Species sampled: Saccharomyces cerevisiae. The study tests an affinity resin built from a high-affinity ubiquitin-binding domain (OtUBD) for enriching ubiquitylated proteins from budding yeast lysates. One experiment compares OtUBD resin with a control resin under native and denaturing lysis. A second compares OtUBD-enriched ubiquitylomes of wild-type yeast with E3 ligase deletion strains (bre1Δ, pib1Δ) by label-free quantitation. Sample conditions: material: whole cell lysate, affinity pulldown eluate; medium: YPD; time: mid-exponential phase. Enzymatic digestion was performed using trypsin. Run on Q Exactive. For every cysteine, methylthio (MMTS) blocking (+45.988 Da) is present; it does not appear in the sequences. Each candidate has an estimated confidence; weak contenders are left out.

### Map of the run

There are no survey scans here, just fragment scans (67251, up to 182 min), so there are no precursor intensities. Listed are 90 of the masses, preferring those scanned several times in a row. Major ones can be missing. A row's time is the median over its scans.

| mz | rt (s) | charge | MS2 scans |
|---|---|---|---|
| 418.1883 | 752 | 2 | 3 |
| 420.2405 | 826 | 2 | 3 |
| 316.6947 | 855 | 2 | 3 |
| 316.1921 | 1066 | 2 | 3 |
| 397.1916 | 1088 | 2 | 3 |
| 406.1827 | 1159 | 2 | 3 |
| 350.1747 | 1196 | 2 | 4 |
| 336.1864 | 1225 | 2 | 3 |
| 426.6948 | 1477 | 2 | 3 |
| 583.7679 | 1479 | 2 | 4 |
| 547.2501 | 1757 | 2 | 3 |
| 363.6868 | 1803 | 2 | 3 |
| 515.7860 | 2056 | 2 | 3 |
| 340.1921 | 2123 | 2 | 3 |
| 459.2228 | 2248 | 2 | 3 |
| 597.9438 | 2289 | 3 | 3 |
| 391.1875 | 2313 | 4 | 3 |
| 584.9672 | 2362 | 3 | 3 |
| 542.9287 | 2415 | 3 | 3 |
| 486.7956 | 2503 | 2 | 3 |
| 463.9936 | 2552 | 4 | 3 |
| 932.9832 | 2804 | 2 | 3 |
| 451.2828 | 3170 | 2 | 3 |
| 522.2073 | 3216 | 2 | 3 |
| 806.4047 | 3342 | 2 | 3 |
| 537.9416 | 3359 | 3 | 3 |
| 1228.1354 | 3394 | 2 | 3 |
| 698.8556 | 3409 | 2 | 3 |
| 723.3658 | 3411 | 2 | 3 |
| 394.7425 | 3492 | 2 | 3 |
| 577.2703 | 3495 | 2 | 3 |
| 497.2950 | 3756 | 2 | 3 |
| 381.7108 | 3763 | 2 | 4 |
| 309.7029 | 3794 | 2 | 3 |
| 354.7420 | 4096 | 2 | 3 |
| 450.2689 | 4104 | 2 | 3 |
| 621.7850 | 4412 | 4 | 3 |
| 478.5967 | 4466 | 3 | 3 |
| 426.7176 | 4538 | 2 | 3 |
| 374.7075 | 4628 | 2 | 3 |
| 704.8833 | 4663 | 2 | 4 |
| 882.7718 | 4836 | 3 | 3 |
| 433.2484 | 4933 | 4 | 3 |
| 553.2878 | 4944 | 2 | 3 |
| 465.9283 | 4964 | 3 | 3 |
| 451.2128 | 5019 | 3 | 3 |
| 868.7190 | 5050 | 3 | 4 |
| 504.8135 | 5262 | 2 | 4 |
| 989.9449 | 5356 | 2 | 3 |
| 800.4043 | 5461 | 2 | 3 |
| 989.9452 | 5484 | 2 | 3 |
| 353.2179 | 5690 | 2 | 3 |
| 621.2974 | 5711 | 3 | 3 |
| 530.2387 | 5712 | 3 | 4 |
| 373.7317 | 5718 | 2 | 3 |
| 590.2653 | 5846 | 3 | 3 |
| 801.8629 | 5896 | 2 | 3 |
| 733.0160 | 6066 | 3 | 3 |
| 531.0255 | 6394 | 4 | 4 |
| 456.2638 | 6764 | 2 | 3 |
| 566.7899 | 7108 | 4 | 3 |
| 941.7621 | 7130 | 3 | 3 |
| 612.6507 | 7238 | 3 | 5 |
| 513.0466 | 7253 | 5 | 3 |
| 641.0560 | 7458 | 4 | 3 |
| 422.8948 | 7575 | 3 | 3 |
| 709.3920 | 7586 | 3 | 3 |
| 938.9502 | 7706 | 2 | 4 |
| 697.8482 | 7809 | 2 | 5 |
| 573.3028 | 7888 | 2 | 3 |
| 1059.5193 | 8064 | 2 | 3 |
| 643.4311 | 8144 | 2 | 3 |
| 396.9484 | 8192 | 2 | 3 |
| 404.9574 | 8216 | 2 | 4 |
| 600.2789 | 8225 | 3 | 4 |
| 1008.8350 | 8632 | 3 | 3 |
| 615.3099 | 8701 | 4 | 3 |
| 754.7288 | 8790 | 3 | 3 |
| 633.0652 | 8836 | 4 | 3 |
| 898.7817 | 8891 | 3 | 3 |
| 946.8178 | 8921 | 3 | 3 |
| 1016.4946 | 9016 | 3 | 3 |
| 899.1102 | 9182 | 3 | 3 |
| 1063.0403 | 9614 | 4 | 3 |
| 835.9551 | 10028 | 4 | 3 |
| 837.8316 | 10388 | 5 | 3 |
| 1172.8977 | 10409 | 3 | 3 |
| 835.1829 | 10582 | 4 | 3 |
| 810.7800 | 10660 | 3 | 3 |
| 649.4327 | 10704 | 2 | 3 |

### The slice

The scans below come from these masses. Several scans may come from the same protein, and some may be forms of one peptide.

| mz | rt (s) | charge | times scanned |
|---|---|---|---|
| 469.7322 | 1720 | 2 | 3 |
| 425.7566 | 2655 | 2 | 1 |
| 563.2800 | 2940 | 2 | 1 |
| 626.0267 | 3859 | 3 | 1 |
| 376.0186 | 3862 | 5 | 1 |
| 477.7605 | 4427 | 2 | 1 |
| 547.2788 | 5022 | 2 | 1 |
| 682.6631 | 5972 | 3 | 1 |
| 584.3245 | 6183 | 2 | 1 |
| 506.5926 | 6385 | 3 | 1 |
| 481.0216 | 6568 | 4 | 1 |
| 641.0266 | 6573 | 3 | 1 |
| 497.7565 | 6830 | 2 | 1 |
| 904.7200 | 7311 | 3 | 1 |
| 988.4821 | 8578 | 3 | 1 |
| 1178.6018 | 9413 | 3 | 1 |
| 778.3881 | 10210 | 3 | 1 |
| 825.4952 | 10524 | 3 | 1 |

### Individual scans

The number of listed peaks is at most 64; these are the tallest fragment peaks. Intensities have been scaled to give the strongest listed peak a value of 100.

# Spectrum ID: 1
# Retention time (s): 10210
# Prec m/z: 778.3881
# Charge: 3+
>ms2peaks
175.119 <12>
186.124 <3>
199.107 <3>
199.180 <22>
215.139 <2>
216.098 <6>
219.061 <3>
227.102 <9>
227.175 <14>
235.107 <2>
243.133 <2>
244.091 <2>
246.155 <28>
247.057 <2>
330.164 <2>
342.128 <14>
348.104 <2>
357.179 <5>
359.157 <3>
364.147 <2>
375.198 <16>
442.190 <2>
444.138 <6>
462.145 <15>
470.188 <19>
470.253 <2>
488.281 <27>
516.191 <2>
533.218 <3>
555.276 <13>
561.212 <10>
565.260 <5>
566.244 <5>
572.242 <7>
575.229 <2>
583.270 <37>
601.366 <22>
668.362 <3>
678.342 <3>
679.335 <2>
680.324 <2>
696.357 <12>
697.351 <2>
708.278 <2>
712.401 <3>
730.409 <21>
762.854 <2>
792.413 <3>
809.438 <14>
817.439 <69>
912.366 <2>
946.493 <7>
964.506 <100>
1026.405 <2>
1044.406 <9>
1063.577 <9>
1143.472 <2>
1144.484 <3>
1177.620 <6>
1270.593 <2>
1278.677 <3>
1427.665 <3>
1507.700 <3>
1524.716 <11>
Assignment: LLPEDQLPCTNVFSEILEAR
Certainty: almost certain, 99%
Also possible: none
From: Mitofusin FZO1 (FZO1, P38297)
Peak labels: y_1 175.119; int PE-CO 199.107; a_2 199.180; int EI-CO 215.139; int TN 216.098; int PC-CO 219.061; int PE 227.102; b_2 227.175; int FS 235.107; int EI 243.133; int DQ 244.091; y_2 246.155; int PC 247.057; int SEI 330.164; int PED 342.128; int PCT 348.104; int DQL 357.179; int FSE 364.147; y_3 375.198; int PCTN 462.145; int PEDQ 470.188; y_4 488.281; int PCTNV 561.212; int PEDQL 583.270; y_5 601.366; a_6 668.362; b_6-H2O 678.342; b_6-NH3 679.335; int PEDQLP 680.324; b_6 696.357; y_6-H2O 712.401; y_6 730.409; b_7-NH3 792.413; b_7 809.438; y_7 817.439; y_8-H2O 946.493; y_8 964.506; y_9 1063.577; y_10 1177.620; y_11 1278.677; y_12 1427.665; y_13-NH3 1507.700; y_13 1524.716

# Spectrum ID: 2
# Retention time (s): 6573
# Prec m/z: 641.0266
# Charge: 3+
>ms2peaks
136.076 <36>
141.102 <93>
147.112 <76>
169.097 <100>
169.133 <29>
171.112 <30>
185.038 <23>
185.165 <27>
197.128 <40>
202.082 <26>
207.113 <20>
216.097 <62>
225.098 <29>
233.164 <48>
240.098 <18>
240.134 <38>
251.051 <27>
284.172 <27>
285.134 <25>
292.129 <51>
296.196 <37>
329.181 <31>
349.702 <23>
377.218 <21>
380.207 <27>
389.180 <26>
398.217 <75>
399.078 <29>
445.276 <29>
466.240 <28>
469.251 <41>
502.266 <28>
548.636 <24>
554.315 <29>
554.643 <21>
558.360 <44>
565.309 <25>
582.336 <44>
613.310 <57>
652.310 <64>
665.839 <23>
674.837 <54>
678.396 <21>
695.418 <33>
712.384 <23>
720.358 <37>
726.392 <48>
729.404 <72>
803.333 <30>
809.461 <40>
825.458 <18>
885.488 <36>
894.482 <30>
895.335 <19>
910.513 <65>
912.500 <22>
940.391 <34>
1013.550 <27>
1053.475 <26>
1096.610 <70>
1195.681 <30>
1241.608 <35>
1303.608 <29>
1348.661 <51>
Assignment: LFHSQIVSVTNHLNALK
Certainty: almost certain, 99%
Also possible: none
From: Mitofusin FZO1 (FZO1, P38297)
Peak labels: y_1 147.112; a_2 233.164; int SQI 329.181; b_3-H2O 380.207; b_3 398.217; y_4 445.276; int HSQI 466.240; y_5 558.360; b_5 613.310; y_6-NH3 678.396; y_6 695.418; b_6 726.392; y_7 809.461; b_7 825.458; b_8-H2O 894.482; y_8 910.513; b_8 912.500; y_10 1096.610; y_11 1195.681

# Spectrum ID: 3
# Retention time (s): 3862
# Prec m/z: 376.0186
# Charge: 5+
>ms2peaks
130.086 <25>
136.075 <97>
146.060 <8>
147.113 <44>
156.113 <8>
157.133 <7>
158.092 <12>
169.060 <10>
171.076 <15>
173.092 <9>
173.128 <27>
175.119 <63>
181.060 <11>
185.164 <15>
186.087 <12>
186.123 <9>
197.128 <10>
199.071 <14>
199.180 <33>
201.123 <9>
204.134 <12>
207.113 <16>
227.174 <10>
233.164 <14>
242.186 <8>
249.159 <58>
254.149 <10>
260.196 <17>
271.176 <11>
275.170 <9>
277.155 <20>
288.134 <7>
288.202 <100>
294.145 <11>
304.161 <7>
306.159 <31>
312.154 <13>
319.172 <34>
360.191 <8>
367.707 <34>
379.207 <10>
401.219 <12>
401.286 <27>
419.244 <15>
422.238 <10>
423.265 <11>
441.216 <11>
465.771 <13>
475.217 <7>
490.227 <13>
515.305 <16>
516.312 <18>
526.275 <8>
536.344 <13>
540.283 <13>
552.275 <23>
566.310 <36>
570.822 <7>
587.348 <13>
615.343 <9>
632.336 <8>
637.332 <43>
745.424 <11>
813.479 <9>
Assignment: IYIKDDKRPASTSLLR
Certainty: highly likely, 90%
Also possible: none
From: Mitofusin FZO1 (FZO1, P38297)
Peak labels: imm. Y 136.075; y_1-NH3 158.092; y_1 175.119; a_2 249.159; y_2-NH3 271.176; b_2 277.155; y_2 288.202; y_3 401.286; b_5-H2O 615.343

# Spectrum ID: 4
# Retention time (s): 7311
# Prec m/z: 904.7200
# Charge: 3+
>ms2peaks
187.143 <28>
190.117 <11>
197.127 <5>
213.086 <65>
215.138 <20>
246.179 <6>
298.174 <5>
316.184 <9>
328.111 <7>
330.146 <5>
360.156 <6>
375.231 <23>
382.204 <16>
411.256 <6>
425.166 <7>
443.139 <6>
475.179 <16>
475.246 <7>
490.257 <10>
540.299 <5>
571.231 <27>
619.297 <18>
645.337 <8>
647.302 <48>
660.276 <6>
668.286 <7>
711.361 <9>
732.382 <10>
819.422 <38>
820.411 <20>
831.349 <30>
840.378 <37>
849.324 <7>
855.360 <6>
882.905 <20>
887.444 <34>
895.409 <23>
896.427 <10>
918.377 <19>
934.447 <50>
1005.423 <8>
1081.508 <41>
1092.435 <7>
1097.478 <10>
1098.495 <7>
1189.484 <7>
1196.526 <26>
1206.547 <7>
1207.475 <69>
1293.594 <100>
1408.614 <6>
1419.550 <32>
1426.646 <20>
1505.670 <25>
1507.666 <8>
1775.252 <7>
Assignment: KPDDDPYSSSDPDPDFDSLEDSLR
Certainty: almost certain, 99%
Also possible: none
From: Mitofusin FZO1 (FZO1, P38297)
Peak labels: int PD 213.086; int PDD 328.111; int PDF 360.156; y_3 375.231; int YSSS 425.166; int PDDD 443.139; int DPDF 475.179; y_4 490.257; b_5 571.231; y_5 619.297; y_11++ 647.302; b_6 668.286; y_6 732.382; y_7 819.422; b_7 831.349; b_8 918.377; y_8 934.447; b_9 1005.423; y_9 1081.508; b_10 1092.435; b_11-H2O 1189.484; y_10 1196.526; b_11 1207.475; y_11 1293.594; y_12 1408.614; b_13 1419.550; y_13 1505.670

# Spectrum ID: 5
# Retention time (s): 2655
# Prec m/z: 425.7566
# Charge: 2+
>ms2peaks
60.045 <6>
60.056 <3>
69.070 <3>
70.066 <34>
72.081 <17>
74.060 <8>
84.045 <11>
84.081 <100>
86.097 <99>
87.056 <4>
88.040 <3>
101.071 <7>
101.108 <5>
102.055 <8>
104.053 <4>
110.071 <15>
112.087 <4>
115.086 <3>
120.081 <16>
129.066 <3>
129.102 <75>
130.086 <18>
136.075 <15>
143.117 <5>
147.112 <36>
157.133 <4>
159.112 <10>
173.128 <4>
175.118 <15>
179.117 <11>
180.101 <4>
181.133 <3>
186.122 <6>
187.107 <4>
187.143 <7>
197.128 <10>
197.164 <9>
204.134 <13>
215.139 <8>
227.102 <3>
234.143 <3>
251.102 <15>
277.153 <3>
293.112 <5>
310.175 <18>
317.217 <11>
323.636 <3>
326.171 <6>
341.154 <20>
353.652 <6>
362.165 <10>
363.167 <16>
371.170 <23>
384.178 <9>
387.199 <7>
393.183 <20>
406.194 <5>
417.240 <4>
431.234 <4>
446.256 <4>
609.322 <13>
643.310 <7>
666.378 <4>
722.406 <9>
Assignment: KIYEIGK
Certainty: almost certain, 99%
Also possible: none
From: Mitofusin FZO1 (FZO1, P38297)
Peak labels: imm. E-H2O 84.045; imm. K-NH3 84.081; imm. L/I 86.097; a_1 101.108; imm. E 102.055; y_1-H2O 129.102; y_1-NH3 130.086; imm. Y 136.075; y_1 147.112; y_2-H2O 186.122; y_2-NH3 187.107; y_2 204.134; y_3 317.217; int IYE 406.194; parent-NH3++ 417.240; y_4 446.256; y_5 609.322; y_6 722.406

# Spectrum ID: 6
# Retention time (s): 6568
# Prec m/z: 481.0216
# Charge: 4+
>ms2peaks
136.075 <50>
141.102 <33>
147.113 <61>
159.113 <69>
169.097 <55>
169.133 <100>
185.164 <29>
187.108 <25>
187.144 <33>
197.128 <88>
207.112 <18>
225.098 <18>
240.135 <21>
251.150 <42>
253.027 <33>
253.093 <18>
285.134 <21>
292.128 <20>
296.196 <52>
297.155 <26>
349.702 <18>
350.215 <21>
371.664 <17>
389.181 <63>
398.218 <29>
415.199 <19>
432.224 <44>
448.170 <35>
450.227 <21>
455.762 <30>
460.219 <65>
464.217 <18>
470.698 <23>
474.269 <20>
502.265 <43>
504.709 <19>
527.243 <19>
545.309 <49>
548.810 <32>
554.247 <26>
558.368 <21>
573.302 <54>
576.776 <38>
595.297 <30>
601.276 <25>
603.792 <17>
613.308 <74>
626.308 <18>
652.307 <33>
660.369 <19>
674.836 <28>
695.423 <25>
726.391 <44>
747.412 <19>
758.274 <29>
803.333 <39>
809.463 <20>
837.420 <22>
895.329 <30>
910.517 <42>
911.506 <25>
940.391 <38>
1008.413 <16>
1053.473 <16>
Same neutral mass as scan 2, in a different charge state and at about the same time. The peaks in common include scan 2's b_3, b_5, b_6, y_1, y_5, y_6, y_7 and y_8.
Assignment: LFHSQIVSVTNHLNALK
Certainty: almost certain, 99%
Also possible: none
From: Mitofusin FZO1 (FZO1, P38297)
Peak labels: y_1 147.113; b_3 398.218; y_8++ 455.762; y_10++ 548.810; y_5 558.368; b_5-H2O 595.297; b_5 613.308; y_6 695.423; b_6 726.391; y_7 809.463; y_8 910.517

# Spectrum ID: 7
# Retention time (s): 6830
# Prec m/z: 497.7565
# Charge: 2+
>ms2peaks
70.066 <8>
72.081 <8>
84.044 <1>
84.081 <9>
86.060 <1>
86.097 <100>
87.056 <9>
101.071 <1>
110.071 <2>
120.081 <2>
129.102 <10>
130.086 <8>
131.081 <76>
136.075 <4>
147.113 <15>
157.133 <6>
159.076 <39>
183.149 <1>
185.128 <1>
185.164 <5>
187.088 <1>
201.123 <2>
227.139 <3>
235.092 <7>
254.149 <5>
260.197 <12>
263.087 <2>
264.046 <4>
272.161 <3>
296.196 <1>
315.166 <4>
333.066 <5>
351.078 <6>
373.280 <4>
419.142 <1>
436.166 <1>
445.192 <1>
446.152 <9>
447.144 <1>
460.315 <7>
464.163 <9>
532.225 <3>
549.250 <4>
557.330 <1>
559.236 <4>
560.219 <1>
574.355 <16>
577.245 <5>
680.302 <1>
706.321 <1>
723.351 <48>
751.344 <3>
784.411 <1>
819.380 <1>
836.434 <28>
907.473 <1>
Assignment: SALCNSLLK
Certainty: almost certain, 99%
Also possible: none
From: Mitofusin FZO1 (FZO1, P38297)
Peak labels: imm. K-NH3 84.081; imm. L/I 86.097; imm. N 87.056; y_1-H2O 129.102; y_1-NH3 130.086; a_2 131.081; y_1 147.113; int AL-CO 157.133; b_2 159.076; int AL 185.128; int SL 201.123; int LC-CO 235.092; b_3-H2O 254.149; y_2 260.197; int LC 263.087; int CN 264.046; b_3 272.161; int NSL 315.166; int CNS-H2O 333.066; int CNS 351.078; y_3 373.280; y_4 460.315; int LCNS 464.163; y_5-NH3 557.330; y_5 574.355; y_6-NH3 706.321; y_6 723.351; y_7 836.434; y_8 907.473

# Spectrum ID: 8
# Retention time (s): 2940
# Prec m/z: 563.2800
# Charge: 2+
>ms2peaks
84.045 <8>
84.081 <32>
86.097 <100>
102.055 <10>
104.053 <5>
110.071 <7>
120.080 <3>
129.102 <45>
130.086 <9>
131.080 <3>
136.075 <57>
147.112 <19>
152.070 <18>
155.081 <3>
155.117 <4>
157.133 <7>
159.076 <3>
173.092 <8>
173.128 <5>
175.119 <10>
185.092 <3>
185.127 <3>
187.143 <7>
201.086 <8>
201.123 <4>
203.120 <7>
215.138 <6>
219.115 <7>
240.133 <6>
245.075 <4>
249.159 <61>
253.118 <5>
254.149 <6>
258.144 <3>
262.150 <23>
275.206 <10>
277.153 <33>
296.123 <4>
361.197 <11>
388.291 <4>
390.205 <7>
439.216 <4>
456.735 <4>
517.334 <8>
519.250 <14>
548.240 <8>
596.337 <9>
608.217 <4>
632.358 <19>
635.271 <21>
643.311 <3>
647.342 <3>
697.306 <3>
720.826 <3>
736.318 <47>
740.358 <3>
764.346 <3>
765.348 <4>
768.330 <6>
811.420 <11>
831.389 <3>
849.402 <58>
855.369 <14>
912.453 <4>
Assignment: YIITSGNDSR
Certainty: almost certain, 99%
Also possible: none
From: Pre-rRNA-processing protein IPI3 (IPI3, P53877)
Peak labels: imm. L/I 86.097; imm. Y 136.075; y_1 175.119; int IT-CO 187.143; int IT 215.138; a_2 249.159; y_2 262.150; b_2 277.153; y_5 548.240; y_6 635.271; y_7 736.318; y_8-H2O 831.389; y_8 849.402

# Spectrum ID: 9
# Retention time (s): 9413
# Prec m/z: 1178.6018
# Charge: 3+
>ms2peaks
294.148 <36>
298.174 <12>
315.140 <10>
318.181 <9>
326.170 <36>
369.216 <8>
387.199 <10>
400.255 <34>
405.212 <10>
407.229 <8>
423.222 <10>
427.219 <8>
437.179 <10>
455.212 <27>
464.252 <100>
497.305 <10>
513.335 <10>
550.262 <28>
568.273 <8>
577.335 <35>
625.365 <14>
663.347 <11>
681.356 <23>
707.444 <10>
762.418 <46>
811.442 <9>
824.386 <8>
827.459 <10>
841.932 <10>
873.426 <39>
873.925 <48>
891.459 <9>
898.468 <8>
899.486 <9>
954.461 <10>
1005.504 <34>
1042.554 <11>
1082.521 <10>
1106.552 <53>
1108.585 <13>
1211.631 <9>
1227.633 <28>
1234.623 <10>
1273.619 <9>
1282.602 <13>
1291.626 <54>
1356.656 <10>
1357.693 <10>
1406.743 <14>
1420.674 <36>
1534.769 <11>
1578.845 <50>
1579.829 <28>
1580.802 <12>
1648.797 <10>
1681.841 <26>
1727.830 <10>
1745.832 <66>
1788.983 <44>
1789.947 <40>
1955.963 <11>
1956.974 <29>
Assignment: GFLSYLSWQKPVTAPLPDIEGQTNEGQIGLM(+15.99)K
Certainty: almost certain, 99%
Also possible: none
From: Mitofusin FZO1 (FZO1, P38297)
Peak labels: y_2 294.148; int PVT 298.174; b_3 318.181; int LPD 326.170; b_4-H2O 387.199; y_4-CH4SO 400.255; b_4 405.212; y_3 407.229; int PLPD 423.222; int PDIE 455.212; y_4 464.252; y_5-CH4SO 513.335; b_5-H2O 550.262; b_5 568.273; y_5 577.335; b_6-H2O 663.347; b_6 681.356; y_7 762.418; y_8-CH4SO 827.459; y_16++ 873.426; y_16++ isotope 873.925; y_8 891.459; b_8 954.461; y_9 1005.504; y_10-CH4SO 1042.554; b_9 1082.521; y_10 1106.552; y_12-CH4SO 1227.633; y_11 1234.623; y_12-H2O 1273.619; y_12 1291.626; b_12 1406.743; y_13 1420.674; b_14 1578.845; y_15 1648.797; y_16-CH4SO 1681.841; y_16-H2O 1727.830; y_16 1745.832; b_16 1788.983; y_18 1955.963

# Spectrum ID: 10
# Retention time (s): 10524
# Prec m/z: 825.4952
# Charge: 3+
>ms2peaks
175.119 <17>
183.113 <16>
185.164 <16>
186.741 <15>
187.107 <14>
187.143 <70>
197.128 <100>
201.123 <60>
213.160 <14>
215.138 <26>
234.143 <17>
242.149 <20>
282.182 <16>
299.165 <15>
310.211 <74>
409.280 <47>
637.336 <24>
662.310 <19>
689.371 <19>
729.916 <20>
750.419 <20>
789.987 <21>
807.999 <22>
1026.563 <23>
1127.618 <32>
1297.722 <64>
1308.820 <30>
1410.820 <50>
Assignment: LSVPVIVVGSLLGLTYLIHDLPR
Certainty: highly likely, 90%
Also possible: none
From: Mitofusin FZO1 (FZO1, P38297)
Peak labels: y_1 175.119; b_2-H2O 183.113; b_2 201.123; b_3-H2O 282.182; int PVI 310.211; int VPVI 409.280; y_5 637.336; y_6 750.419; y_8 1026.563; y_9 1127.618; y_11 1297.722; y_12 1410.820

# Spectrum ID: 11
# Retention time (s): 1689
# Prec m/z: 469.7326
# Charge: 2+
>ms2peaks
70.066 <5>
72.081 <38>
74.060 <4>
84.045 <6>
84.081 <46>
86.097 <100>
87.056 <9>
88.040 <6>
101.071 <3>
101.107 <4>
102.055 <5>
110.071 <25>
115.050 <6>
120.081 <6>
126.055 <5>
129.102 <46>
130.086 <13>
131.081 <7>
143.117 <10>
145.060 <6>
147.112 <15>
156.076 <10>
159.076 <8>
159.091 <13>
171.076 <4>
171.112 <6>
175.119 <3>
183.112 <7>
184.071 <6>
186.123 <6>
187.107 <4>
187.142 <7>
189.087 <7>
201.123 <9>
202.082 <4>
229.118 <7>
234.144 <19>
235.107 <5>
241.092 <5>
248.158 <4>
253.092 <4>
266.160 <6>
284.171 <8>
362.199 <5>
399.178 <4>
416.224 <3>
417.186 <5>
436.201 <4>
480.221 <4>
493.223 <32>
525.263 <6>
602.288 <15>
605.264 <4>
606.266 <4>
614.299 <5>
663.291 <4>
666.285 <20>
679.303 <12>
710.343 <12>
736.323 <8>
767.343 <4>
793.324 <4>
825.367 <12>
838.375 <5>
Assignment: LDGQYNTK
Certainty: almost certain, 99%
Also possible: none
From: Mitofusin FZO1 (FZO1, P38297)
Peak labels: imm. T 74.060; imm. Q-NH3 84.045; imm. K-NH3 84.081; imm. L/I 86.097; imm. N 87.056; imm. D 88.040; imm. Q 101.071; imm. K 101.107; y_1-H2O 129.102; y_1-NH3 130.086; y_1 147.112; a_2 201.123; b_2 229.118; y_2 248.158; y_3 362.199; y_4 525.263; y_6 710.343; y_7 825.367

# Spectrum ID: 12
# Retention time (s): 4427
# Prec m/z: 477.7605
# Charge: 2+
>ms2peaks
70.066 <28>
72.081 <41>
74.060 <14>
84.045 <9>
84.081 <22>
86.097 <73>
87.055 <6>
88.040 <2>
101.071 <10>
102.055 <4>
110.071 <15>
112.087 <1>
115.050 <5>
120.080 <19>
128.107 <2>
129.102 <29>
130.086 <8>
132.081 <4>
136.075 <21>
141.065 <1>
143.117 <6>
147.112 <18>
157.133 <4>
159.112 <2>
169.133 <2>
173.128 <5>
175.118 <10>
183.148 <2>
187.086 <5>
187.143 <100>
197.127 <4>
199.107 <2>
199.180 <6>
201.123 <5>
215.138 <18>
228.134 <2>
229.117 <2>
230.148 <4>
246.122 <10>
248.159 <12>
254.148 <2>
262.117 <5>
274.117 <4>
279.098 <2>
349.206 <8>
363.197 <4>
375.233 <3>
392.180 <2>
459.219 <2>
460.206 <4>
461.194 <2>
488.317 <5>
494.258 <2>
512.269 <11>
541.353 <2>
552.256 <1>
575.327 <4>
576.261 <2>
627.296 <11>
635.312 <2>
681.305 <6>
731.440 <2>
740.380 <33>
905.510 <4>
Assignment: TLLDYTTK
Certainty: almost certain, 99%
Also possible: none
From: Oxysterol-binding protein homolog 3 (OSH3, P38713)
Peak labels: a_1 74.060; imm. K-NH3 84.081; imm. L/I 86.097; imm. D 88.040; y_1-H2O 129.102; y_1-NH3 130.086; imm. Y 136.075; y_1 147.112; a_2 187.143; b_2-H2O 197.127; int LD-CO 201.123; b_2 215.138; int LD 229.117; y_2-H2O 230.148; y_2 248.159; int DY 279.098; y_3 349.206; int LDY 392.180; y_4-H2O 494.258; y_4 512.269; y_5 627.296; y_6 740.380

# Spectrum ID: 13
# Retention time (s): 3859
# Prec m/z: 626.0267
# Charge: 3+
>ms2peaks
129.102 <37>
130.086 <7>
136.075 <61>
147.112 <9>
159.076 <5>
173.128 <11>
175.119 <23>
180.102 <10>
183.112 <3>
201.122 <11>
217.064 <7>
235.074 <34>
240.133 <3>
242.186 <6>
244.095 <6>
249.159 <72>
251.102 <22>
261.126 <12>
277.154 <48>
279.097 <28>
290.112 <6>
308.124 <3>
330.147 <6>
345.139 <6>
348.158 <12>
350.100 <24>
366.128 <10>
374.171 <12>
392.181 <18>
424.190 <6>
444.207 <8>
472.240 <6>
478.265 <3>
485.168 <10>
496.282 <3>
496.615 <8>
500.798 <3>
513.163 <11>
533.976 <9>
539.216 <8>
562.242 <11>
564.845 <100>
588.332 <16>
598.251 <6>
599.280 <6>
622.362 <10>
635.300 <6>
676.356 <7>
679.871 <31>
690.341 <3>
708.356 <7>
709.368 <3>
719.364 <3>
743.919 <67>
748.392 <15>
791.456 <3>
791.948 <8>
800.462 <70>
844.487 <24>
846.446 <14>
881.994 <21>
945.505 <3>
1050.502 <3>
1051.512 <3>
Assignment: IYIKDDKRPASTSLLR
Certainty: almost certain, 99%
Also possible: none
From: Mitofusin FZO1 (FZO1, P38297)
Peak labels: imm. Y 136.075; int AS 159.076; int SL-CO 173.128; y_1 175.119; int SL-H2O 183.112; int SL 201.122; int IK 242.186; a_2 249.159; b_2 277.154; int PASTS 444.207; int IKDD 472.240; y_13+++ 496.282; y_9++ 500.798; y_14+++ 533.976; y_10++ 564.845; y_15+++ 588.332; y_11++ 622.362; y_12++ 679.871; y_13++ 743.919; b_6 748.392; y_14-H2O++ 791.456; y_14-NH3++ 791.948; y_14++ 800.462; y_8 844.487; y_15++ 881.994

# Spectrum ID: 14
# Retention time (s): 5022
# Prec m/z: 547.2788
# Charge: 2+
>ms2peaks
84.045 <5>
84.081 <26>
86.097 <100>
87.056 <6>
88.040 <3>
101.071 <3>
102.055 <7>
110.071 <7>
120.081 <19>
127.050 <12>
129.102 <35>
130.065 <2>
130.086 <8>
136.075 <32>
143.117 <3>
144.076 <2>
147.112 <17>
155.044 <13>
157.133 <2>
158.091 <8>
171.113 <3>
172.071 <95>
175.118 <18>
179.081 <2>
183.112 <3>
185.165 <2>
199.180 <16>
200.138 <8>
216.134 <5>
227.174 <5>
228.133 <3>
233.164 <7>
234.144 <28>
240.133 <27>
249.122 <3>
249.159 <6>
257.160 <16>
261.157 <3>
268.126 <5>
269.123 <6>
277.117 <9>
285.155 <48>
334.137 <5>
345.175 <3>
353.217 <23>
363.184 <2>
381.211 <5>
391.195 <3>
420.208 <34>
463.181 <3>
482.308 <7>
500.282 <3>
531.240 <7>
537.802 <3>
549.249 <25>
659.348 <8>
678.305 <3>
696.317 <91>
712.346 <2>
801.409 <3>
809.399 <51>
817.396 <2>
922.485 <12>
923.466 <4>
Assignment: GNLLFEGESK
Certainty: almost certain, 99%
Also possible: none
From: Pre-rRNA-processing protein IPI3 (IPI3, P53877)
Peak labels: imm. E-H2O 84.045; imm. K-NH3 84.081; imm. L/I 86.097; imm. N 87.056; imm. E 102.055; imm. F 120.081; y_1-H2O 129.102; y_1-NH3 130.086; a_2 144.076; y_1 147.112; b_2-NH3 155.044; b_2 172.071; int LL-CO 199.180; int NL-CO 200.138; y_2-H2O 216.134; int LL 227.174; int NL 228.133; int LF-CO 233.164; y_2 234.144; int FE-CO 249.122; a_3 257.160; int LF 261.157; b_3-NH3 268.126; int FE 277.117; b_3 285.155; int FEG 334.137; y_3-H2O 345.175; y_3 363.184; b_4-NH3 381.211; y_4 420.208; int FEGE 463.181; y_5-H2O 531.240; y_5 549.249; y_6-H2O 678.305; y_6 696.317; y_7 809.399; y_8 922.485

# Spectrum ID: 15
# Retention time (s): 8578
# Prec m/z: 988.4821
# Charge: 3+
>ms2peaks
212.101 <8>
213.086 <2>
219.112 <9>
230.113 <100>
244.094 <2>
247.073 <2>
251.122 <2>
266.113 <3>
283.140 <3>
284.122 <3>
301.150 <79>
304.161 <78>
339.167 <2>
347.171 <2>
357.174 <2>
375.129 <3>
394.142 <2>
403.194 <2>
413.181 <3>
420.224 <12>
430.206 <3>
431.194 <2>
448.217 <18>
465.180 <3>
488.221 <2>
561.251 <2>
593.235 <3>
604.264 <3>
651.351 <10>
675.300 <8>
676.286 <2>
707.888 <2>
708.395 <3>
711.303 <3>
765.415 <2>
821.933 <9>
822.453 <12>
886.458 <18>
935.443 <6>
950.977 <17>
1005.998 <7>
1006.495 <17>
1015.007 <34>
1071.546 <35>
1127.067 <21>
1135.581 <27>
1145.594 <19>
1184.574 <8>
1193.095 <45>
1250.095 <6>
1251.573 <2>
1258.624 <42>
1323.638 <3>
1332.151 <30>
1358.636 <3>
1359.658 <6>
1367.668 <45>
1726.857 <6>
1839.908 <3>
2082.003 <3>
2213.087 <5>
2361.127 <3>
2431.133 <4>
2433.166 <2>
Assignment: TQAFMDQLQEENNIRPIFIAANDER
Certainty: almost certain, 99%
Also possible: none
From: Mitofusin FZO1 (FZO1, P38297)
Peak labels: b_2-H2O 212.101; b_2-NH3 213.086; int AF 219.112; b_2 230.113; int DQ 244.094; int MD 247.073; b_3-H2O 283.140; b_3-NH3 284.122; b_3 301.150; y_2 304.161; int QAF 347.171; int DQL 357.174; int FMD 394.142; a_4 420.224; b_4-H2O 430.206; b_4-NH3 431.194; b_4 448.217; int AFMD 465.180; b_5-H2O 561.251; y_5 604.264; y_11++ 651.351; y_6 675.300; b_6-H2O 676.286; y_12++ 707.888; y_12++ isotope 708.395; y_14++ 821.933; y_15++ 886.458; b_8 935.443; y_16++ 950.977; b_17-H2O++ 1005.998; b_17-NH3++ 1006.495; b_17++ 1015.007; y_18++ 1071.546; y_19-NH3++ 1127.067; y_19++ 1135.581; y_10 1145.594; y_20-NH3++ 1184.574; y_20++ 1193.095; y_21-NH3++ 1250.095; y_21++ 1258.624; y_22-NH3++ 1323.638; y_22++ 1332.151; y_23-H2O++ 1358.636; y_23++ 1367.668

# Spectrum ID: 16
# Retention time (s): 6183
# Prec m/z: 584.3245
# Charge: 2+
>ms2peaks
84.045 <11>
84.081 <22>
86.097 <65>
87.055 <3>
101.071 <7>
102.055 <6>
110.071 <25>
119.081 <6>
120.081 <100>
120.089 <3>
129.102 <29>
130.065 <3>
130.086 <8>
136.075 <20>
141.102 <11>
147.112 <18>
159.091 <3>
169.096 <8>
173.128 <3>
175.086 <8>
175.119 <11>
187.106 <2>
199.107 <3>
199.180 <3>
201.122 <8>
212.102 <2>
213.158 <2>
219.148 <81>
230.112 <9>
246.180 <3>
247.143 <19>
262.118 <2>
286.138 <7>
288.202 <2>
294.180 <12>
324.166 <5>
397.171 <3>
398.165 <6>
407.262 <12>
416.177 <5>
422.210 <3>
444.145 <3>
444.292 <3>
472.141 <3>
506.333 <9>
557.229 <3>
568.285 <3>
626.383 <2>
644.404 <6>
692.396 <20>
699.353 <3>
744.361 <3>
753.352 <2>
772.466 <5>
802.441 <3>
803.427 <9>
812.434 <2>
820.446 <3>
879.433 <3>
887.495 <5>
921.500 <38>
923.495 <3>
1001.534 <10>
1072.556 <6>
Assignment: FVTQGEVLFK
Certainty: almost certain, 99%
Also possible: none
From: Oxysterol-binding protein homolog 3 (OSH3, P38713)
Peak labels: imm. E-H2O 84.045; imm. K-NH3 84.081; imm. L/I 86.097; imm. Q 101.071; imm. E 102.055; imm. F 120.081; y_1-H2O 129.102; y_1-NH3 130.086; y_1 147.112; int VT-CO 173.128; int VT 201.122; int TQ-H2O 212.102; int VL 213.158; a_2 219.148; int TQ 230.112; b_2 247.143; int GEV 286.138; y_2 294.180; y_3 407.262; int TQGE 416.177; y_4 506.333; y_6 692.396; y_7-H2O 802.441; y_7-NH3 803.427; y_7 820.446; y_8 921.500

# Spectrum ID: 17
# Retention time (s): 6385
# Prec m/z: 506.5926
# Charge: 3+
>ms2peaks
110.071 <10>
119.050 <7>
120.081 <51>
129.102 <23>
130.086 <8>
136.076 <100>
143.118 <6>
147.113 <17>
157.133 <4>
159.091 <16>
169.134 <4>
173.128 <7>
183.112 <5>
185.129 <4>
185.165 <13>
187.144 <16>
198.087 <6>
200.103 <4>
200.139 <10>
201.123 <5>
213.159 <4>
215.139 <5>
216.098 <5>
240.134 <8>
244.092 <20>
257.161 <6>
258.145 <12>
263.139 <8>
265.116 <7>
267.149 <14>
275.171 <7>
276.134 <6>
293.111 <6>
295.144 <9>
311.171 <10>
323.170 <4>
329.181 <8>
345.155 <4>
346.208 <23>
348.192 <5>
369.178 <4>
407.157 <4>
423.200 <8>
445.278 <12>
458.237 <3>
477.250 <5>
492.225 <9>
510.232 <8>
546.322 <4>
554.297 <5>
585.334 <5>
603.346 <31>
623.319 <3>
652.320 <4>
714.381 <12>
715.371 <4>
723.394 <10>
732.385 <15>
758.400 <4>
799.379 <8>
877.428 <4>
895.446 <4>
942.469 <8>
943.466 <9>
Assignment: FFQSLYEGTVAQK
Certainty: almost certain, 99%
Also possible: none
From: Mitofusin FZO1 (FZO1, P38297)
Peak labels: imm. F 120.081; y_1-H2O 129.102; y_1-NH3 130.086; imm. Y 136.076; y_1 147.113; int SL-CO 173.128; int SL-H2O 183.112; int QS-H2O 198.087; int AQ 200.103; int SL 201.123; int QS 216.098; y_2-H2O 257.161; y_2-NH3 258.145; int YE-CO 265.116; a_2 267.149; y_2 275.171; int FQ 276.134; int YE 293.111; b_2 295.144; y_3-NH3 329.181; y_3 346.208; b_3 423.200; y_4 445.278; b_4-H2O 492.225; b_4 510.232; y_5 546.322; y_6-H2O 585.334; y_6 603.346; b_5 623.319; y_7-H2O 714.381; y_7-NH3 715.371; y_7 732.385; y_8-H2O 877.428; y_8 895.446

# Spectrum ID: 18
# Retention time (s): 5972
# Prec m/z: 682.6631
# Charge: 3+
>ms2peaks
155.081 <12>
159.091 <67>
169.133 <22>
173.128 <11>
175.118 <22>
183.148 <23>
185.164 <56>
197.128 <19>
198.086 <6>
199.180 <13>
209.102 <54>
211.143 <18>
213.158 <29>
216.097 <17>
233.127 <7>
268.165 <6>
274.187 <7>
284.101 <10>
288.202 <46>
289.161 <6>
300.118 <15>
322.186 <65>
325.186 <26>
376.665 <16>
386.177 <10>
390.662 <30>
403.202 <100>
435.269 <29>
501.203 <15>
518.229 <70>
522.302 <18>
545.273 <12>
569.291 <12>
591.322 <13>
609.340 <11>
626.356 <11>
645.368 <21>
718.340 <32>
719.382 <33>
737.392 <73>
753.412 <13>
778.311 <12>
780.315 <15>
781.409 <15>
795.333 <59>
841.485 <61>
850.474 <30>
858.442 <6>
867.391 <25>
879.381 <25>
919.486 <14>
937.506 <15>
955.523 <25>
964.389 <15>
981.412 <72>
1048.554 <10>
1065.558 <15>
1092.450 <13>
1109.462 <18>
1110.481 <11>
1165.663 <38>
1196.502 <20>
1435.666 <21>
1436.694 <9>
Assignment: AHLISSQLSQWNYN(+0.98)NNR
Certainty: almost certain, 98%
Also possible: none
From: Mitofusin FZO1 (FZO1, P38297)
Peak labels: imm. W 159.091; y_1 175.118; int SQ-H2O 198.086; b_2 209.102; int SQ 216.097; y_2 289.161; b_3 322.186; y_3-NH3 386.177; y_3 403.202; b_4 435.269; y_4-NH3 501.203; y_4 518.229; b_5 522.302; b_6-H2O 591.322; b_7-H2O 719.382; b_7 737.392; y_6-NH3 778.311; y_6 795.333; b_8 850.474; b_9 937.506; y_7-NH3 964.389; y_7 981.412; b_10 1065.558; y_8-NH3 1092.450; y_8 1109.462; y_9 1196.502

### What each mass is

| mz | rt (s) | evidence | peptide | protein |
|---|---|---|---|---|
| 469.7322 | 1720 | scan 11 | LDGQYNTK | FZO1 |
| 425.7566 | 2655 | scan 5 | KIYEIGK | FZO1 |
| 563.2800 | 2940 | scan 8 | YIITSGNDSR | IPI3 |
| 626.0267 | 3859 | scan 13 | IYIKDDKRPASTSLLR | FZO1 |
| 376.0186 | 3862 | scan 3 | IYIKDDKRPASTSLLR | FZO1 |
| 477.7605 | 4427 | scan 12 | TLLDYTTK | OSH3 |
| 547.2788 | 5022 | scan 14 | GNLLFEGESK | IPI3 |
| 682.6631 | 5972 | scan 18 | AHLISSQLSQWNYN(+0.98)NNR | FZO1 |
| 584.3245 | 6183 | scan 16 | FVTQGEVLFK | OSH3 |
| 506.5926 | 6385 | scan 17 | FFQSLYEGTVAQK | FZO1 |
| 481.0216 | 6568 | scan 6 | LFHSQIVSVTNHLNALK | FZO1 |
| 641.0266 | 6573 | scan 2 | LFHSQIVSVTNHLNALK | FZO1 |
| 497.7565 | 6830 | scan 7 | SALCNSLLK | FZO1 |
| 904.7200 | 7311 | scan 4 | KPDDDPYSSSDPDPDFDSLEDSLR | FZO1 |
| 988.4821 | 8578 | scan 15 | TQAFMDQLQEENNIRPIFIAANDER | FZO1 |
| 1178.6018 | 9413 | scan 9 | GFLSYLSWQKPVTAPLPDIEGQTNEGQIGLM(+15.99)K | FZO1 |
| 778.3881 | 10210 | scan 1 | LLPEDQLPCTNVFSEILEAR | FZO1 |
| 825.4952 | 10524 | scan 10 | LSVPVIVVGSLLGLTYLIHDLPR | FZO1 |

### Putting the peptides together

- Scans 1, 2, 3, 4, 5, 6, 7, 9, 10, 11, 13, 15, 17 and 18: 12 peptides of Mitofusin FZO1 (FZO1, P38297). These scans cover residues 80-96, 106-130, 142-149, 164-180, 201-209, 212-231, 288-303, 430-453, 597-603, 649-680, 737-759 and 832-844 of its 855 residues.
- Scans 8 and 14: 2 peptides of Pre-rRNA-processing protein IPI3 (IPI3, P53877). These scans cover residues 153-162 and 408-417 of its 555 residues.
- Scans 12 and 16: 2 peptides of Oxysterol-binding protein homolog 3 (OSH3, P38713). These scans cover residues 62-69 and 480-489 of its 996 residues.